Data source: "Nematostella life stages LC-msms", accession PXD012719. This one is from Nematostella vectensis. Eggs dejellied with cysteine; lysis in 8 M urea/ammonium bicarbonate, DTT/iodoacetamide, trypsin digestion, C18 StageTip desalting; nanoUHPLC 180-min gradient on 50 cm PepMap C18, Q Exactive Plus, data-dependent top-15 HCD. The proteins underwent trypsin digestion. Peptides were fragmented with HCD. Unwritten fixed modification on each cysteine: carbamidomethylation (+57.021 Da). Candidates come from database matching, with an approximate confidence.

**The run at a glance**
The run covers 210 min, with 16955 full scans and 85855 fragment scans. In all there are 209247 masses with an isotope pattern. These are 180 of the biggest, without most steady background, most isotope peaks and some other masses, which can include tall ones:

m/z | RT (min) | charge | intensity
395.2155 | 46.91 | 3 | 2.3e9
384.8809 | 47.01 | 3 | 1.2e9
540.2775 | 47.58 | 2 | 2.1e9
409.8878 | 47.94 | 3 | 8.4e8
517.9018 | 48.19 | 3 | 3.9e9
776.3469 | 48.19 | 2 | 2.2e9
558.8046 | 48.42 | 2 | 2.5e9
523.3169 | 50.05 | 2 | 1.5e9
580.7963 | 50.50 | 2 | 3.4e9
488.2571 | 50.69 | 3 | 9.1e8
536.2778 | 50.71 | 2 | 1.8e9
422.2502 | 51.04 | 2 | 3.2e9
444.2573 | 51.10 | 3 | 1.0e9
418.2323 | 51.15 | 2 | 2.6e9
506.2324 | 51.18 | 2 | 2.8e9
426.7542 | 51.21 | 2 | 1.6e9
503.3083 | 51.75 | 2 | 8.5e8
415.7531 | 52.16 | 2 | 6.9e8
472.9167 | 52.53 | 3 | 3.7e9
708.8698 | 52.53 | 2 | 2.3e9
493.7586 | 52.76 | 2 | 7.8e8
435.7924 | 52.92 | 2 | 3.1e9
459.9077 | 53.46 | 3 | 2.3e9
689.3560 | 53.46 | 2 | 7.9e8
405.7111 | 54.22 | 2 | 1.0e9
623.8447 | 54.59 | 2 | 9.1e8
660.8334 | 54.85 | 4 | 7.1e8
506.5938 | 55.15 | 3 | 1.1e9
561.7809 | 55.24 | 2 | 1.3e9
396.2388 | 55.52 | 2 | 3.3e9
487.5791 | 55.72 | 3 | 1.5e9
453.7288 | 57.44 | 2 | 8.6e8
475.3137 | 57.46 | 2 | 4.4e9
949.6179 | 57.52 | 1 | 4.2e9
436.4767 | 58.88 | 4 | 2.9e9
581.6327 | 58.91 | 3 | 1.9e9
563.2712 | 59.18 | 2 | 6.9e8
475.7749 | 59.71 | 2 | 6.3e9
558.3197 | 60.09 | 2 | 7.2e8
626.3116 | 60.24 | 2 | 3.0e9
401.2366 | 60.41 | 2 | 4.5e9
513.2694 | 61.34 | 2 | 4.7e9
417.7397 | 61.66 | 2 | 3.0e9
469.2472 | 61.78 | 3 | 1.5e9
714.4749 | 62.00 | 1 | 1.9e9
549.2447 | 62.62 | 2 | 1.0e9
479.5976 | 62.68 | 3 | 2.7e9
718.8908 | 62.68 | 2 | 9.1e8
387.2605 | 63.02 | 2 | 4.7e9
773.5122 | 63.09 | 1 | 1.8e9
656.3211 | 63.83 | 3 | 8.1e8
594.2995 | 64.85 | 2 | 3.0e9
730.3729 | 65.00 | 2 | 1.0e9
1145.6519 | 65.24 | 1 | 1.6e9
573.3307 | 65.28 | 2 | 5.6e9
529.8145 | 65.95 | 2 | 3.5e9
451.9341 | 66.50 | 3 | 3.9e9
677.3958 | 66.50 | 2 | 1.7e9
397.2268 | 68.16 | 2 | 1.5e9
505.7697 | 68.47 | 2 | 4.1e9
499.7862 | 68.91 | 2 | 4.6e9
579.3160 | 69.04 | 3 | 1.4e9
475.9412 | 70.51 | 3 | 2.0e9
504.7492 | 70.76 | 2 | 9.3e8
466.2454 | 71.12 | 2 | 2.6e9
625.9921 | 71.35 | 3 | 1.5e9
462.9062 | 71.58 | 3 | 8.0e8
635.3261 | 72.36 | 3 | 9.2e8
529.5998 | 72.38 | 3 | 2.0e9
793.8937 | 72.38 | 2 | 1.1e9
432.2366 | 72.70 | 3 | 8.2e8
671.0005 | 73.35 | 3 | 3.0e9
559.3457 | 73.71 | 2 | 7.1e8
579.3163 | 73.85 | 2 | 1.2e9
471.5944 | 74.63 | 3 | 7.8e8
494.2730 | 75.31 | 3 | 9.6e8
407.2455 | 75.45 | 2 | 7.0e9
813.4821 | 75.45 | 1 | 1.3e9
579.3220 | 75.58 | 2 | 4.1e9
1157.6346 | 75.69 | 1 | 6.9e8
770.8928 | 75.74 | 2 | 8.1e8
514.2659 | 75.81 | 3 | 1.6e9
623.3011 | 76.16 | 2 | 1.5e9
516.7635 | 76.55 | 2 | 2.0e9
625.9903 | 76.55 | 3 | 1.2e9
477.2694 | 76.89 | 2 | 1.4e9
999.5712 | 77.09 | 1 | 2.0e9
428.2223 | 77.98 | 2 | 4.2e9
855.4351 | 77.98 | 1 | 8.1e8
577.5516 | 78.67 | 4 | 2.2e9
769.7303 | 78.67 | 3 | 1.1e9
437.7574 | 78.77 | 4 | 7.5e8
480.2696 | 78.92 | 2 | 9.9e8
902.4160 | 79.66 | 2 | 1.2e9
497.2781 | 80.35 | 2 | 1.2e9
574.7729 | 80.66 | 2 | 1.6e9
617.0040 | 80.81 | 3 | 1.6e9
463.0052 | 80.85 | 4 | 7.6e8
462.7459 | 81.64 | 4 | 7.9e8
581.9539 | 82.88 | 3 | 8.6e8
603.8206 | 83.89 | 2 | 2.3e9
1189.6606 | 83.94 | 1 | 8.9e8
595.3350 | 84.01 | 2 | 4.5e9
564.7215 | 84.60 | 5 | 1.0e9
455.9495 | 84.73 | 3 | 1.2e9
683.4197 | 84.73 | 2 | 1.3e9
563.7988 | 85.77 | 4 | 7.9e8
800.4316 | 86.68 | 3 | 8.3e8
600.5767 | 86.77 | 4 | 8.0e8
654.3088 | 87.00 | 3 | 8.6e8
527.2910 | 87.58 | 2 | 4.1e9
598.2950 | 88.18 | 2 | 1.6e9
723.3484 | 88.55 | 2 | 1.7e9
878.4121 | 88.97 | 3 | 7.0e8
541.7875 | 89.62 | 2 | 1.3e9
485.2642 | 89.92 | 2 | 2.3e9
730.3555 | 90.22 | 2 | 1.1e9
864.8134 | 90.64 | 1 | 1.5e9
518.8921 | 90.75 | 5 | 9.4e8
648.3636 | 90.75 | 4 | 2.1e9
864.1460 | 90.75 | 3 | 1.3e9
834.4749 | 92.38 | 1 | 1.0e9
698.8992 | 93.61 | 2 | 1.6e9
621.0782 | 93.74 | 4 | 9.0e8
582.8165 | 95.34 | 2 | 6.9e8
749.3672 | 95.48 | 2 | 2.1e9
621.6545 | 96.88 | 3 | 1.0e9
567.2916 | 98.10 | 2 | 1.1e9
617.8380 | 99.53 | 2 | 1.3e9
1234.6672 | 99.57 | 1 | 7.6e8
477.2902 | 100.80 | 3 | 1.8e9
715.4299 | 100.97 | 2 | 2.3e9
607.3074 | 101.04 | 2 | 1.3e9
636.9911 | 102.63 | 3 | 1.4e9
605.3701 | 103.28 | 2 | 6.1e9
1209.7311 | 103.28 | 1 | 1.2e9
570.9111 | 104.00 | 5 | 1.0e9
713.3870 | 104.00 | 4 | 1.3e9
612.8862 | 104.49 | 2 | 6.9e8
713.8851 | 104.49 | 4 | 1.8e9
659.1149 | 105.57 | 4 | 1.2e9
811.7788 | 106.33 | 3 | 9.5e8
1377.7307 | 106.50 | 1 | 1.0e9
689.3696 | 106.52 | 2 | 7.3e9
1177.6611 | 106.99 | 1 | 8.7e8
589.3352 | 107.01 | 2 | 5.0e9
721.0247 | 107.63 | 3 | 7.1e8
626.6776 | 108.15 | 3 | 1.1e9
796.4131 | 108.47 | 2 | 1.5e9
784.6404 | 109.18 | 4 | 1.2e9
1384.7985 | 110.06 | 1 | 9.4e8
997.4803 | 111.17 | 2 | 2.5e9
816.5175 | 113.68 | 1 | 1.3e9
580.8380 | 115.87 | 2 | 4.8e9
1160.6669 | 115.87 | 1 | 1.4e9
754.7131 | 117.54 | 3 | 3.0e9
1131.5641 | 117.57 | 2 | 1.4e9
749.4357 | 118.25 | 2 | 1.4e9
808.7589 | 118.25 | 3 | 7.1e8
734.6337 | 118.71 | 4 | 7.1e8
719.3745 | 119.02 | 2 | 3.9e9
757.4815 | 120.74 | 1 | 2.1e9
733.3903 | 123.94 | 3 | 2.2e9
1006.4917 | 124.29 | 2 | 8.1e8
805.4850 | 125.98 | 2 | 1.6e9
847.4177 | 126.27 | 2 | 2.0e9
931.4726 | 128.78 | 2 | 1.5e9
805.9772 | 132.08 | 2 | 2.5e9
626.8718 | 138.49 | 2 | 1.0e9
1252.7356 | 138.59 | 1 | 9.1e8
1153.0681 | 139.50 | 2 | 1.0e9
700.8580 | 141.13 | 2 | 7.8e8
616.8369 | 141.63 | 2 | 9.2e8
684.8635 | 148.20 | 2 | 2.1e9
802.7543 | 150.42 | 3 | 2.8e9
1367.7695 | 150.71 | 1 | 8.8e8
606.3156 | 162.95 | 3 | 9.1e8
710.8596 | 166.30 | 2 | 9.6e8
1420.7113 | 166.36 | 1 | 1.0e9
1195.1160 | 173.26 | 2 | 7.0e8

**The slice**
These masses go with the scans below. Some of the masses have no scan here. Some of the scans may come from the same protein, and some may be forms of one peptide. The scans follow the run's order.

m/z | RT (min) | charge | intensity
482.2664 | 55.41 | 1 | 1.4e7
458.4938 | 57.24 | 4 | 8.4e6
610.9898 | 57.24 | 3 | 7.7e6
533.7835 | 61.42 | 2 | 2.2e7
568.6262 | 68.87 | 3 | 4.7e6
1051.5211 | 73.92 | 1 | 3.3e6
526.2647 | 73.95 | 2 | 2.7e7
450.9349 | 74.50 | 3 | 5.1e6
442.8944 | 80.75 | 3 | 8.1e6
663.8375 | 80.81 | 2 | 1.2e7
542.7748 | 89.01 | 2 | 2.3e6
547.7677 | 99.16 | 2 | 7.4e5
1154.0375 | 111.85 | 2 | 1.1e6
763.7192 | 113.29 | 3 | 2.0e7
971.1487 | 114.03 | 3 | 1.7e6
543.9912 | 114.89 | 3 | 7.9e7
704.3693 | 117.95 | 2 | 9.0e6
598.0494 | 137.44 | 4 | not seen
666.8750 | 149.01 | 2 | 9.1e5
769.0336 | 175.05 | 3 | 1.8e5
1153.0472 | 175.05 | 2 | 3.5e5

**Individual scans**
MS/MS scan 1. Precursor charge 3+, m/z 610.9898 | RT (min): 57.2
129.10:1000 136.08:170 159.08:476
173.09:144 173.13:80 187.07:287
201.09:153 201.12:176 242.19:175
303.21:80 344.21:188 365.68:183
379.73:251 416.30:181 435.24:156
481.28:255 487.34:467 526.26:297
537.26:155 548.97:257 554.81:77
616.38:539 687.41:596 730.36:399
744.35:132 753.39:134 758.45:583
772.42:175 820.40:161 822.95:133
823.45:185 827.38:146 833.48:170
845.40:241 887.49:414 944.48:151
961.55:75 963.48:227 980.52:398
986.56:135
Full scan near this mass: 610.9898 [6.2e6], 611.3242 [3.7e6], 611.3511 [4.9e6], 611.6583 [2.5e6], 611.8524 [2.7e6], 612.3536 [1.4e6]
Explained peaks: 303.21 [y(2)], 416.30 [y(3)], 487.34 [y(4)], 616.38 [y(5)], 687.41 [y(6)], 344.21 [y(6)^2+], 758.45 [y(7)], 379.73 [y(7)^2+], 887.49 [y(8)], 986.56 [y(9)], 772.42 [y(14)^2+], 822.95 [y(15)^2+], 548.97 [y(15)^3+], 187.07 [b(2)], 744.35 [b(7)], 845.40 [b(8)], 944.48 [b(9)], 537.26 [b(10)^2+], 129.10 [y(1)-18], 435.24 [y(8)-18^2+], 827.38 [b(8)-18], 159.08 [a(2)], 173.09 [internal AT], 173.13 [internal VT-28], 201.09 [internal EA], 201.12 [internal VT], 823.45 [y(15)^2+ 13C]
Assignment: DATNDKVTVEAAEAIRK
Confidence: very high

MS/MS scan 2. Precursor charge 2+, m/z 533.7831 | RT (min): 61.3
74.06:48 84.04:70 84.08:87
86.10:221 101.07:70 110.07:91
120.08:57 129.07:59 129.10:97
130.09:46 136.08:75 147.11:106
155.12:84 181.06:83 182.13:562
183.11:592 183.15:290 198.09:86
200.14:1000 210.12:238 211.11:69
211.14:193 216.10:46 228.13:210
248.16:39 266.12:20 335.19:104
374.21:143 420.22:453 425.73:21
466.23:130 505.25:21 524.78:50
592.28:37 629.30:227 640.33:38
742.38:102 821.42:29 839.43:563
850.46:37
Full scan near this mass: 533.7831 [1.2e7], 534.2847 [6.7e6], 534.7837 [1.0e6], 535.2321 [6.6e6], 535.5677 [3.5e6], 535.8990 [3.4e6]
Explained peaks: 147.11 [y(1)], 248.16 [y(2)], 335.19 [y(3)], 466.23 [y(4)], 629.30 [y(5)], 742.38 [y(6)], 839.43 [y(7)], 420.22 [y(7)^2+], 228.13 [b(2)], 129.10 [y(1)-18], 130.09 [y(1)-17], 821.42 [y(7)-18], 210.12 [b(2)-18], 211.11 [b(2)-17], 101.07 [a(1)], 200.14 [a(2)], 524.78 [parent-18^2+], 183.15 [internal PL-28], 211.14 [internal PL], 374.21 [internal PLY], 505.25 [internal PLYM], 592.28 [internal PLYMS], 74.06 [T immonium], 84.04 [Q-17 immonium], 84.08 [K-17 immonium], 86.10 [L/I immonium], 136.08 [Y immonium]
Assignment: QVPLYMSTK
Confidence: very high

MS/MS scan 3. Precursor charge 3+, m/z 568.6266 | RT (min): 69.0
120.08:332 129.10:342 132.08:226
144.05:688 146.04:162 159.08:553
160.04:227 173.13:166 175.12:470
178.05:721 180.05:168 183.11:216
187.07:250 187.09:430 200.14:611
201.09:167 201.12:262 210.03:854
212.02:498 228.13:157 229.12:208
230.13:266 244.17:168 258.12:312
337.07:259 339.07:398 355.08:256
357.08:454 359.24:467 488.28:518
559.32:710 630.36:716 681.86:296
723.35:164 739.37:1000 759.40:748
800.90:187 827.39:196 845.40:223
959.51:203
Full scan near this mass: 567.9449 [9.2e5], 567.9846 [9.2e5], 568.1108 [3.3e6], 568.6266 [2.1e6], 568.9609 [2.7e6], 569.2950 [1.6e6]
Explained peaks: 175.12 [y(1)], 359.24 [y(3)], 488.28 [y(4)], 559.32 [y(5)], 630.36 [y(6)], 759.40 [y(7)], 959.51 [y(9)], 187.07 [b(2)], 845.40 [b(8)], 827.39 [b(8)-18], 159.08 [a(2)]
Assignment: DATNDKVTVEAAEAIR picked at isotope +1
Confidence: very high

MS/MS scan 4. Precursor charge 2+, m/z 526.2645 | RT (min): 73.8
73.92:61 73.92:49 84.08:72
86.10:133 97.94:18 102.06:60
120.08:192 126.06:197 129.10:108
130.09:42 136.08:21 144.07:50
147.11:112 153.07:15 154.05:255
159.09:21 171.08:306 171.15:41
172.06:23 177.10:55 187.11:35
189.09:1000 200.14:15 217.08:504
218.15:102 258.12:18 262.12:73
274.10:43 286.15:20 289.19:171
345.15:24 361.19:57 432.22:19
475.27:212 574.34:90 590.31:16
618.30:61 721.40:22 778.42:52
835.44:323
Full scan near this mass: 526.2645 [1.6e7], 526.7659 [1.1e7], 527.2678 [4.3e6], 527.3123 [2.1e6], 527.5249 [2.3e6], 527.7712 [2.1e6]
Explained peaks: 147.11 [y(1)], 218.15 [y(2)], 289.19 [y(3)], 475.27 [y(4)], 574.34 [y(5)], 721.40 [y(6)], 778.42 [y(7)], 835.44 [y(8)], 217.08 [b(2)], 274.10 [b(3)], 129.10 [y(1)-18], 130.09 [y(1)-17], 200.14 [y(2)-18], 189.09 [a(2)], 258.12 [internal WA], 262.12 [internal GGF], 286.15 [internal VW], 361.19 [internal GGFV], 84.08 [K-17 immonium], 102.06 [E immonium], 120.08 [F immonium], 159.09 [W immonium]
Assignment: SEGGFVWAAK
Confidence: very high

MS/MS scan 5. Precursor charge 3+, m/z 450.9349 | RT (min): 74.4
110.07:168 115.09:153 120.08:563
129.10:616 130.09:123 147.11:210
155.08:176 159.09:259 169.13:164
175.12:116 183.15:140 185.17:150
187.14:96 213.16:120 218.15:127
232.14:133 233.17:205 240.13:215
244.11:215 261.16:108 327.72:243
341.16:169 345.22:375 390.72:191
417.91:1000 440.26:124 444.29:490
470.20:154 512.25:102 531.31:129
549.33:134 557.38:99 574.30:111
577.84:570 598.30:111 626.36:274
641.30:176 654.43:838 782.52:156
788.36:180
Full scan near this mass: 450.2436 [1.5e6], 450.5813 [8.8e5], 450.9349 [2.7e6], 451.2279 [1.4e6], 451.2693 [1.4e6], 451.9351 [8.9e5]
Explained peaks: 175.12 [y(1)], 232.14 [y(2)], 345.22 [y(3)], 444.29 [y(4)], 557.38 [y(5)], 654.43 [y(6)], 327.72 [y(6)^2+], 782.52 [y(7)], 549.33 [y(9)^2+], 577.84 [y(10)^2+], 626.36 [y(11)^2+], 417.91 [y(11)^3+], 169.13 [a(2)], 341.16 [internal PGW], 470.20 [internal PGWE], 598.30 [internal PGWEK], 159.09 [W immonium]
Assignment: VPGWEKPIVIGR
Confidence: very high

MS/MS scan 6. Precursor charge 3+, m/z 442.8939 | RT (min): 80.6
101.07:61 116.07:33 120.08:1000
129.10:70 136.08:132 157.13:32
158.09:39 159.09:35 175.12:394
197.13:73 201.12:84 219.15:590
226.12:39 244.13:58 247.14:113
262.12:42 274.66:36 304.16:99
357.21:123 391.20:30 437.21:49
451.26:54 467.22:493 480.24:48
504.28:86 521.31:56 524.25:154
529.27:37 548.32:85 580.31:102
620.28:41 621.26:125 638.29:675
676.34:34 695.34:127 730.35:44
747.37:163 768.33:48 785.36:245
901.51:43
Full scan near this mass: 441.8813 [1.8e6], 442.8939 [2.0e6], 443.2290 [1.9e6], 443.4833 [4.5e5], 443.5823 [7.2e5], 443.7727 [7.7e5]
Explained peaks: 175.12 [y(1)], 304.16 [y(2)], 467.22 [y(3)], 580.31 [y(4)], 695.34 [y(5)], 244.13 [b(2)], 357.21 [b(3)], 504.28 [b(4)], 747.37 [b(6)], 158.09 [y(1)-17], 226.12 [b(2)-18], 730.35 [b(6)-17], 437.21 [parent-17^3+], 101.07 [Q immonium], 120.08 [F immonium], 136.08 [Y immonium]
Assignment: KDIFQDIYER
Confidence: very high

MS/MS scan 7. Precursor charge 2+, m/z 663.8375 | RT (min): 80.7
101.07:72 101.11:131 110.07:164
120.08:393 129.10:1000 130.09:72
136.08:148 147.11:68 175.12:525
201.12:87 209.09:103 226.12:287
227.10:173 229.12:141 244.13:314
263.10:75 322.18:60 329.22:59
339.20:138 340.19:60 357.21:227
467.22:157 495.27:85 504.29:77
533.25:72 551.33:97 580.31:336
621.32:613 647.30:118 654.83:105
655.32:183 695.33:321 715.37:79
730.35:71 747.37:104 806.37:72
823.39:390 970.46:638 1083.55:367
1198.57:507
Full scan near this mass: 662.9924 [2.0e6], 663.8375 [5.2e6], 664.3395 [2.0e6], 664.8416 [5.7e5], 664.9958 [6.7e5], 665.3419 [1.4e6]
Same neutral mass as scan 6, at another charge and at about the same time. The peaks in common include that scan's b(2), b(3), b(6), y(1), y(3), y(4) and y(5).
Explained peaks: 175.12 [y(1)], 467.22 [y(3)], 580.31 [y(4)], 695.33 [y(5)], 823.39 [y(6)], 970.46 [y(7)], 1083.55 [y(8)], 1198.57 [y(9)], 244.13 [b(2)], 357.21 [b(3)], 747.37 [b(6)], 806.37 [y(6)-17], 226.12 [b(2)-18], 227.10 [b(2)-17], 339.20 [b(3)-18], 340.19 [b(3)-17], 101.11 [a(1)], 329.22 [a(3)], 654.83 [parent-18^2+], 655.32 [parent-17^2+], 201.12 [internal DI-28], 229.12 [internal DI], 101.07 [Q immonium], 120.08 [F immonium], 136.08 [Y immonium]
Assignment: KDIFQDIYER
Confidence: very high

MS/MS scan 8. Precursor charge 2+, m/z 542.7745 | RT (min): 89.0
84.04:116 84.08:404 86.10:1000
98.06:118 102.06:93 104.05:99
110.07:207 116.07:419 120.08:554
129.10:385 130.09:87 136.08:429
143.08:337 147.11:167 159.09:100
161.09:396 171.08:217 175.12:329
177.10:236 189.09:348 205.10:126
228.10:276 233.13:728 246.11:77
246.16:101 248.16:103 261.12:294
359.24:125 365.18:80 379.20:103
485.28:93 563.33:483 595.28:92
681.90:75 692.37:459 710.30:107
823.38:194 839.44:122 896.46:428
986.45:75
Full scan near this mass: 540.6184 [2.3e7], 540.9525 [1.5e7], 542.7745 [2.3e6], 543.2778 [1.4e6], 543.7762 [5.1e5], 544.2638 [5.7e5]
Explained peaks: 175.12 [y(1)], 246.16 [y(2)], 359.24 [y(3)], 563.33 [y(5)], 692.37 [y(6)], 839.44 [y(7)], 896.46 [y(8)], 189.09 [b(2)], 246.11 [b(3)], 171.08 [b(2)-18], 228.10 [b(3)-18], 161.09 [a(2)], 177.10 [internal GF-28], 205.10 [internal GF], 84.04 [E-18 immonium], 86.10 [L/I immonium], 102.06 [E immonium], 120.08 [F immonium]
Assignment: STGFEGFLAR
Confidence: very high

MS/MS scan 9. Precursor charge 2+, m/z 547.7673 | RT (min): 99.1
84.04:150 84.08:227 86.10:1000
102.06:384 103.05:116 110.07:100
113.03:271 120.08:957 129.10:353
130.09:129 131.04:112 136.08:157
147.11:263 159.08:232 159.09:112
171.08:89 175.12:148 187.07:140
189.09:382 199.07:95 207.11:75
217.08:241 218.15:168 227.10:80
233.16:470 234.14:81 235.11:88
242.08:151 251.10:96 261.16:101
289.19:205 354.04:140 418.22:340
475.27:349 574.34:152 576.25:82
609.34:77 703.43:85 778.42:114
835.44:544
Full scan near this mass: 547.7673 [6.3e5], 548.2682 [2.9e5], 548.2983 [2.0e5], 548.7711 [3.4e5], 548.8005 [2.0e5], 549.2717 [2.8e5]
Relative to scan 4, the neutral mass is about 43.01 Da heavier. Recurring here: scan 4's y(1), y(2), y(3), y(4), y(5), y(7) and y(8).
Explained peaks: 147.11 [y(1)], 218.15 [y(2)], 289.19 [y(3)], 475.27 [y(4)], 574.34 [y(5)], 778.42 [y(7)], 835.44 [y(8)], 418.22 [y(8)^2+], 131.04 [b(1)], 129.10 [y(1)-18], 130.09 [y(1)-17], 242.08 [b(2)-18], 103.05 [a(1)], 159.08 [internal EG-28], 187.07 [internal EG], 84.04 [E-18 immonium], 84.08 [K-17 immonium], 102.06 [E immonium], 120.08 [F immonium], 159.09 [W immonium]
Assignment: [Carbamyl]-SEGGFVWAAK
Confidence: high

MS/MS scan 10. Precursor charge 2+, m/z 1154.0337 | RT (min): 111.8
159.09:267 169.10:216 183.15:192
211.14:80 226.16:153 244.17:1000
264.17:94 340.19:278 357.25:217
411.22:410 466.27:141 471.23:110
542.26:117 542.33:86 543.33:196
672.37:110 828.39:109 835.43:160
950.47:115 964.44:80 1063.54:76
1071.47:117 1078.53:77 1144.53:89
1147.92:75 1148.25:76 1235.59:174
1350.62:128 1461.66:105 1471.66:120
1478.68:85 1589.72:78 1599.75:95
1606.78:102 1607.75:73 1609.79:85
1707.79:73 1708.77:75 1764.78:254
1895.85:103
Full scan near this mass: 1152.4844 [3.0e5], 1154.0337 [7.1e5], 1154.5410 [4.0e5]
Explained peaks: no assignments
Assignment: none found

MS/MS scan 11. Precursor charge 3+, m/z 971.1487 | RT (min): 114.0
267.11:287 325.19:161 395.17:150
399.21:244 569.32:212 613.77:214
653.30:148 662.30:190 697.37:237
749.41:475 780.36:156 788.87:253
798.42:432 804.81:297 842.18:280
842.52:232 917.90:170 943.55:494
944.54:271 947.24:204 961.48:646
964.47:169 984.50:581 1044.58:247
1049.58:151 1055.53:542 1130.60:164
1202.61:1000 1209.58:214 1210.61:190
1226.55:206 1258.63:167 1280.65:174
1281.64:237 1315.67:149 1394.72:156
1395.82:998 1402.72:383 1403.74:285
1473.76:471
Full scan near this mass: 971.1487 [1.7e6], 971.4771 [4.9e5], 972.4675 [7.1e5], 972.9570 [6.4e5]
Explained peaks: 399.21 [y(3)], 569.32 [y(5)], 697.37 [y(6)], 798.42 [y(7)], 984.50 [y(8)], 1055.53 [y(9)], 1202.61 [y(10)], 1315.67 [y(11)], 1402.72 [y(12)], 1473.76 [y(13)], 267.11 [b(2)], 395.17 [b(3)], 1226.55 [b(11)], 613.77 [b(11)^2+], 662.30 [b(12)^2+], 653.30 [b(12)-18^2+], 788.87 [b(15)-18^2+], 964.47 [parent-18^3+], 325.19 [internal NPI]
Assignment: EHQKGNETSTNPIASIFAWTQGLSHR picked at isotope +2
Confidence: very high

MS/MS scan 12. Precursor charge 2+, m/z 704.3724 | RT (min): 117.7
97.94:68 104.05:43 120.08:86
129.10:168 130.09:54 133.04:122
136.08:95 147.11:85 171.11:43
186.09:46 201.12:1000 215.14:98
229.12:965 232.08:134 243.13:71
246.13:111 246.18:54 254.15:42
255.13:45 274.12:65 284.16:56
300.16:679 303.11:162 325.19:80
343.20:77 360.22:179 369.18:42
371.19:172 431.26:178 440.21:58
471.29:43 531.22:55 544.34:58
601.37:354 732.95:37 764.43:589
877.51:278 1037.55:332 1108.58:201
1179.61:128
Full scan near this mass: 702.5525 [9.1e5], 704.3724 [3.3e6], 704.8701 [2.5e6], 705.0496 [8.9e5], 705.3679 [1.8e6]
Explained peaks: 147.11 [y(1)], 246.18 [y(2)], 360.22 [y(3)], 431.26 [y(4)], 544.34 [y(5)], 601.37 [y(6)], 764.43 [y(7)], 877.51 [y(8)], 1037.55 [y(9)], 1108.58 [y(10)], 1179.61 [y(11)], 229.12 [b(2)], 300.16 [b(3)], 371.19 [b(4)], 531.22 [b(5)], 129.10 [y(1)-18], 130.09 [y(1)-17], 343.20 [y(3)-17], 201.12 [a(2)], 171.11 [internal GL], 186.09 [internal AN], 232.08 [internal AC], 246.13 [internal CI-28], 274.12 [internal CI], 303.11 [internal AAC], 133.04 [C(cam) immonium], 136.08 [Y immonium]
Assignment: DLAACIYGLANVK
Confidence: high

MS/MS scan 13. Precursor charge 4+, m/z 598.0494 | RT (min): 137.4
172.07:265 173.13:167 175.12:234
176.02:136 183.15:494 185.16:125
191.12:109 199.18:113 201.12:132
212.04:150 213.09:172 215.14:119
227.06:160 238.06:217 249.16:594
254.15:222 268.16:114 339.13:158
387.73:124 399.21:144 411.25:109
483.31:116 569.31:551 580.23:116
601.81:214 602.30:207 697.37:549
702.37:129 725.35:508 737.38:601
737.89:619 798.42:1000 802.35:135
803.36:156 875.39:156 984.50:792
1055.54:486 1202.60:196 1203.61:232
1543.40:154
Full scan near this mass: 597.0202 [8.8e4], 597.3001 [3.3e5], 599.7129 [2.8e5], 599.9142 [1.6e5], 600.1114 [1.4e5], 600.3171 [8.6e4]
Explained peaks: 175.12 [y(1)], 399.21 [y(3)], 569.31 [y(5)], 697.37 [y(6)], 798.42 [y(7)], 984.50 [y(8)], 1055.54 [y(9)], 1202.60 [y(10)], 601.81 [y(10)^2+], 737.38 [y(13)^2+], 172.07 [b(2)], 173.13 [internal SI-28], 201.12 [internal SI], 737.89 [y(13)^2+ 13C]
Assignment: GNETSTNPIASIFAWTQGLSHR picked at isotope +2
Confidence: high

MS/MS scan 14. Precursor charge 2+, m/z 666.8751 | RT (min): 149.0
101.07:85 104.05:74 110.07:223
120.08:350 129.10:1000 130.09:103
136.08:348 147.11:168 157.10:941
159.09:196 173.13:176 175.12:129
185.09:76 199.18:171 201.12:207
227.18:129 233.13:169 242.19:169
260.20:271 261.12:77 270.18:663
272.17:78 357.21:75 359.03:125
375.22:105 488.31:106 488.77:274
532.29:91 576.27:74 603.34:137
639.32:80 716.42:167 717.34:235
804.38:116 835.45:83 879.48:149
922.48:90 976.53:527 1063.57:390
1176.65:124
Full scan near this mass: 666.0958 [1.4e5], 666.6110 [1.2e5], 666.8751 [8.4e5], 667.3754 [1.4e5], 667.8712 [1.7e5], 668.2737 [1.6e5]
Explained peaks: 147.11 [y(1)], 260.20 [y(2)], 375.22 [y(3)], 488.31 [y(4)], 603.34 [y(5)], 716.42 [y(6)], 879.48 [y(7)], 976.53 [y(8)], 488.77 [y(8)^2+], 1063.57 [y(9)], 532.29 [y(9)^2+], 1176.65 [y(10)], 157.10 [b(1)], 270.18 [b(2)], 357.21 [b(3)], 130.09 [y(1)-17], 129.10 [a(1)], 242.19 [a(2)], 173.13 [internal IS-28], 185.09 [internal SP], 201.12 [internal IS], 233.13 [internal PY-28], 261.12 [internal PY], 136.08 [Y immonium]
Assignment: [Carbamyl]-LISPYLDLDIK
Confidence: high

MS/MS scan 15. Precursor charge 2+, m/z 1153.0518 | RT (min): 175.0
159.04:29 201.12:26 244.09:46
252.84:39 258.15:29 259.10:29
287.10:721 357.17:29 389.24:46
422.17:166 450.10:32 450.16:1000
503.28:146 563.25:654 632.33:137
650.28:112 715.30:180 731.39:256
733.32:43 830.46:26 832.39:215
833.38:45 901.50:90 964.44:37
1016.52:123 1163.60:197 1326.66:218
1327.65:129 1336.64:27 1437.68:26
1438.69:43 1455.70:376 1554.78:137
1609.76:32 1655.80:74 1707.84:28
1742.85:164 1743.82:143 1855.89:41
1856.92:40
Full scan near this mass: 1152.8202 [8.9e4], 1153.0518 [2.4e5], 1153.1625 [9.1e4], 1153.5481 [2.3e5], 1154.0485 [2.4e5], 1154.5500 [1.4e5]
Explained peaks: 389.24 [y(3)], 503.28 [y(4)], 632.33 [y(5)], 731.39 [y(6)], 830.46 [y(7)], 901.50 [y(8)], 1016.52 [y(9)], 1163.60 [y(10)], 1326.66 [y(11)], 1455.70 [y(12)], 1554.78 [y(13)], 1655.80 [y(14)], 1742.85 [y(15)], 159.04 [b(1)], 287.10 [b(2)], 450.16 [b(3)], 563.25 [b(4)], 650.28 [b(5)], 258.15 [y(2)-18], 1437.68 [y(12)-18], 1438.69 [y(12)-17], 733.32 [b(6)-18], 832.39 [b(7)-18], 833.38 [b(7)-17], 259.10 [a(2)], 422.17 [a(3)], 201.12 [internal LS], 244.09 [internal EN], 357.17 [internal ENL]
Assignment: [Carbamyl]-DQYLSTVEYFDAVVENLEK
Confidence: high

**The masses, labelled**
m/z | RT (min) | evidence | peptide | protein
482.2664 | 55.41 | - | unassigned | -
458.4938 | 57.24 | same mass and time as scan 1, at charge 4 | DATNDKVTVEAAEAIRK | Isocitrate dehydrogenase [NADP] (A7S2F7)
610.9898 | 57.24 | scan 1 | DATNDKVTVEAAEAIRK | Isocitrate dehydrogenase [NADP] (A7S2F7)
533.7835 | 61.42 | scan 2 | QVPLYMSTK | Isocitrate dehydrogenase [NADP] (A7S2F7)
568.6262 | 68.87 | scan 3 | DATNDKVTVEAAEAIR picked at isotope +1 | Isocitrate dehydrogenase [NADP] (A7S2F7)
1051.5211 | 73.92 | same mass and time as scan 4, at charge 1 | SEGGFVWAAK | Isocitrate dehydrogenase [NADP] (A7S2F7)
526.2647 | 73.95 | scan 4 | SEGGFVWAAK | Isocitrate dehydrogenase [NADP] (A7S2F7)
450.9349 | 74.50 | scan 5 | VPGWEKPIVIGR | Isocitrate dehydrogenase [NADP] (A7S2F7)
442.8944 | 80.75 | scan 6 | KDIFQDIYER | Isocitrate dehydrogenase [NADP] (A7S2F7)
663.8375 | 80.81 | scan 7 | KDIFQDIYER | Isocitrate dehydrogenase [NADP] (A7S2F7)
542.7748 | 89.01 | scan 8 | STGFEGFLAR | 2-oxoglutarate dehydrogenase complex component E1 (A7SGK7)
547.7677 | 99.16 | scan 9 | [Carbamyl]-SEGGFVWAAK | Isocitrate dehydrogenase [NADP] (A7S2F7)
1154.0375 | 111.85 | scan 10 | unassigned | -
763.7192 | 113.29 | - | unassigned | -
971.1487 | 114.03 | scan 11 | EHQKGNETSTNPIASIFAWTQGLSHR picked at isotope +2 | Isocitrate dehydrogenase [NADP] (A7S2F7)
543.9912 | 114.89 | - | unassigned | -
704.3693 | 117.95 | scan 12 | DLAACIYGLANVK | Isocitrate dehydrogenase [NADP] (A7S2F7)
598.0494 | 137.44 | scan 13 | GNETSTNPIASIFAWTQGLSHR picked at isotope +2 | Isocitrate dehydrogenase [NADP] (A7S2F7)
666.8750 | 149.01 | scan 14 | [Carbamyl]-LISPYLDLDIK | Isocitrate dehydrogenase [NADP] (A7S2F7)
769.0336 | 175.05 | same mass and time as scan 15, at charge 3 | [Carbamyl]-DQYLSTVEYFDAVVENLEK | Isocitrate dehydrogenase [NADP] (A7S2F7)
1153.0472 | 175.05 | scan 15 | [Carbamyl]-DQYLSTVEYFDAVVENLEK | Isocitrate dehydrogenase [NADP] (A7S2F7)

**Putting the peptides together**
- Scans 1, 2, 3, 4, 5, 6, 7, 9, 11, 12, 13, 14 and 15: 11 peptides of Isocitrate dehydrogenase [NADP] (NEMVEDRAFT_v1g205753, A7S2F7). These scans cover residues 13-23, 33-49, 104-115, 186-194, 206-215, 243-252, 300-325, 357-369 and 371-389 of its 392 residues.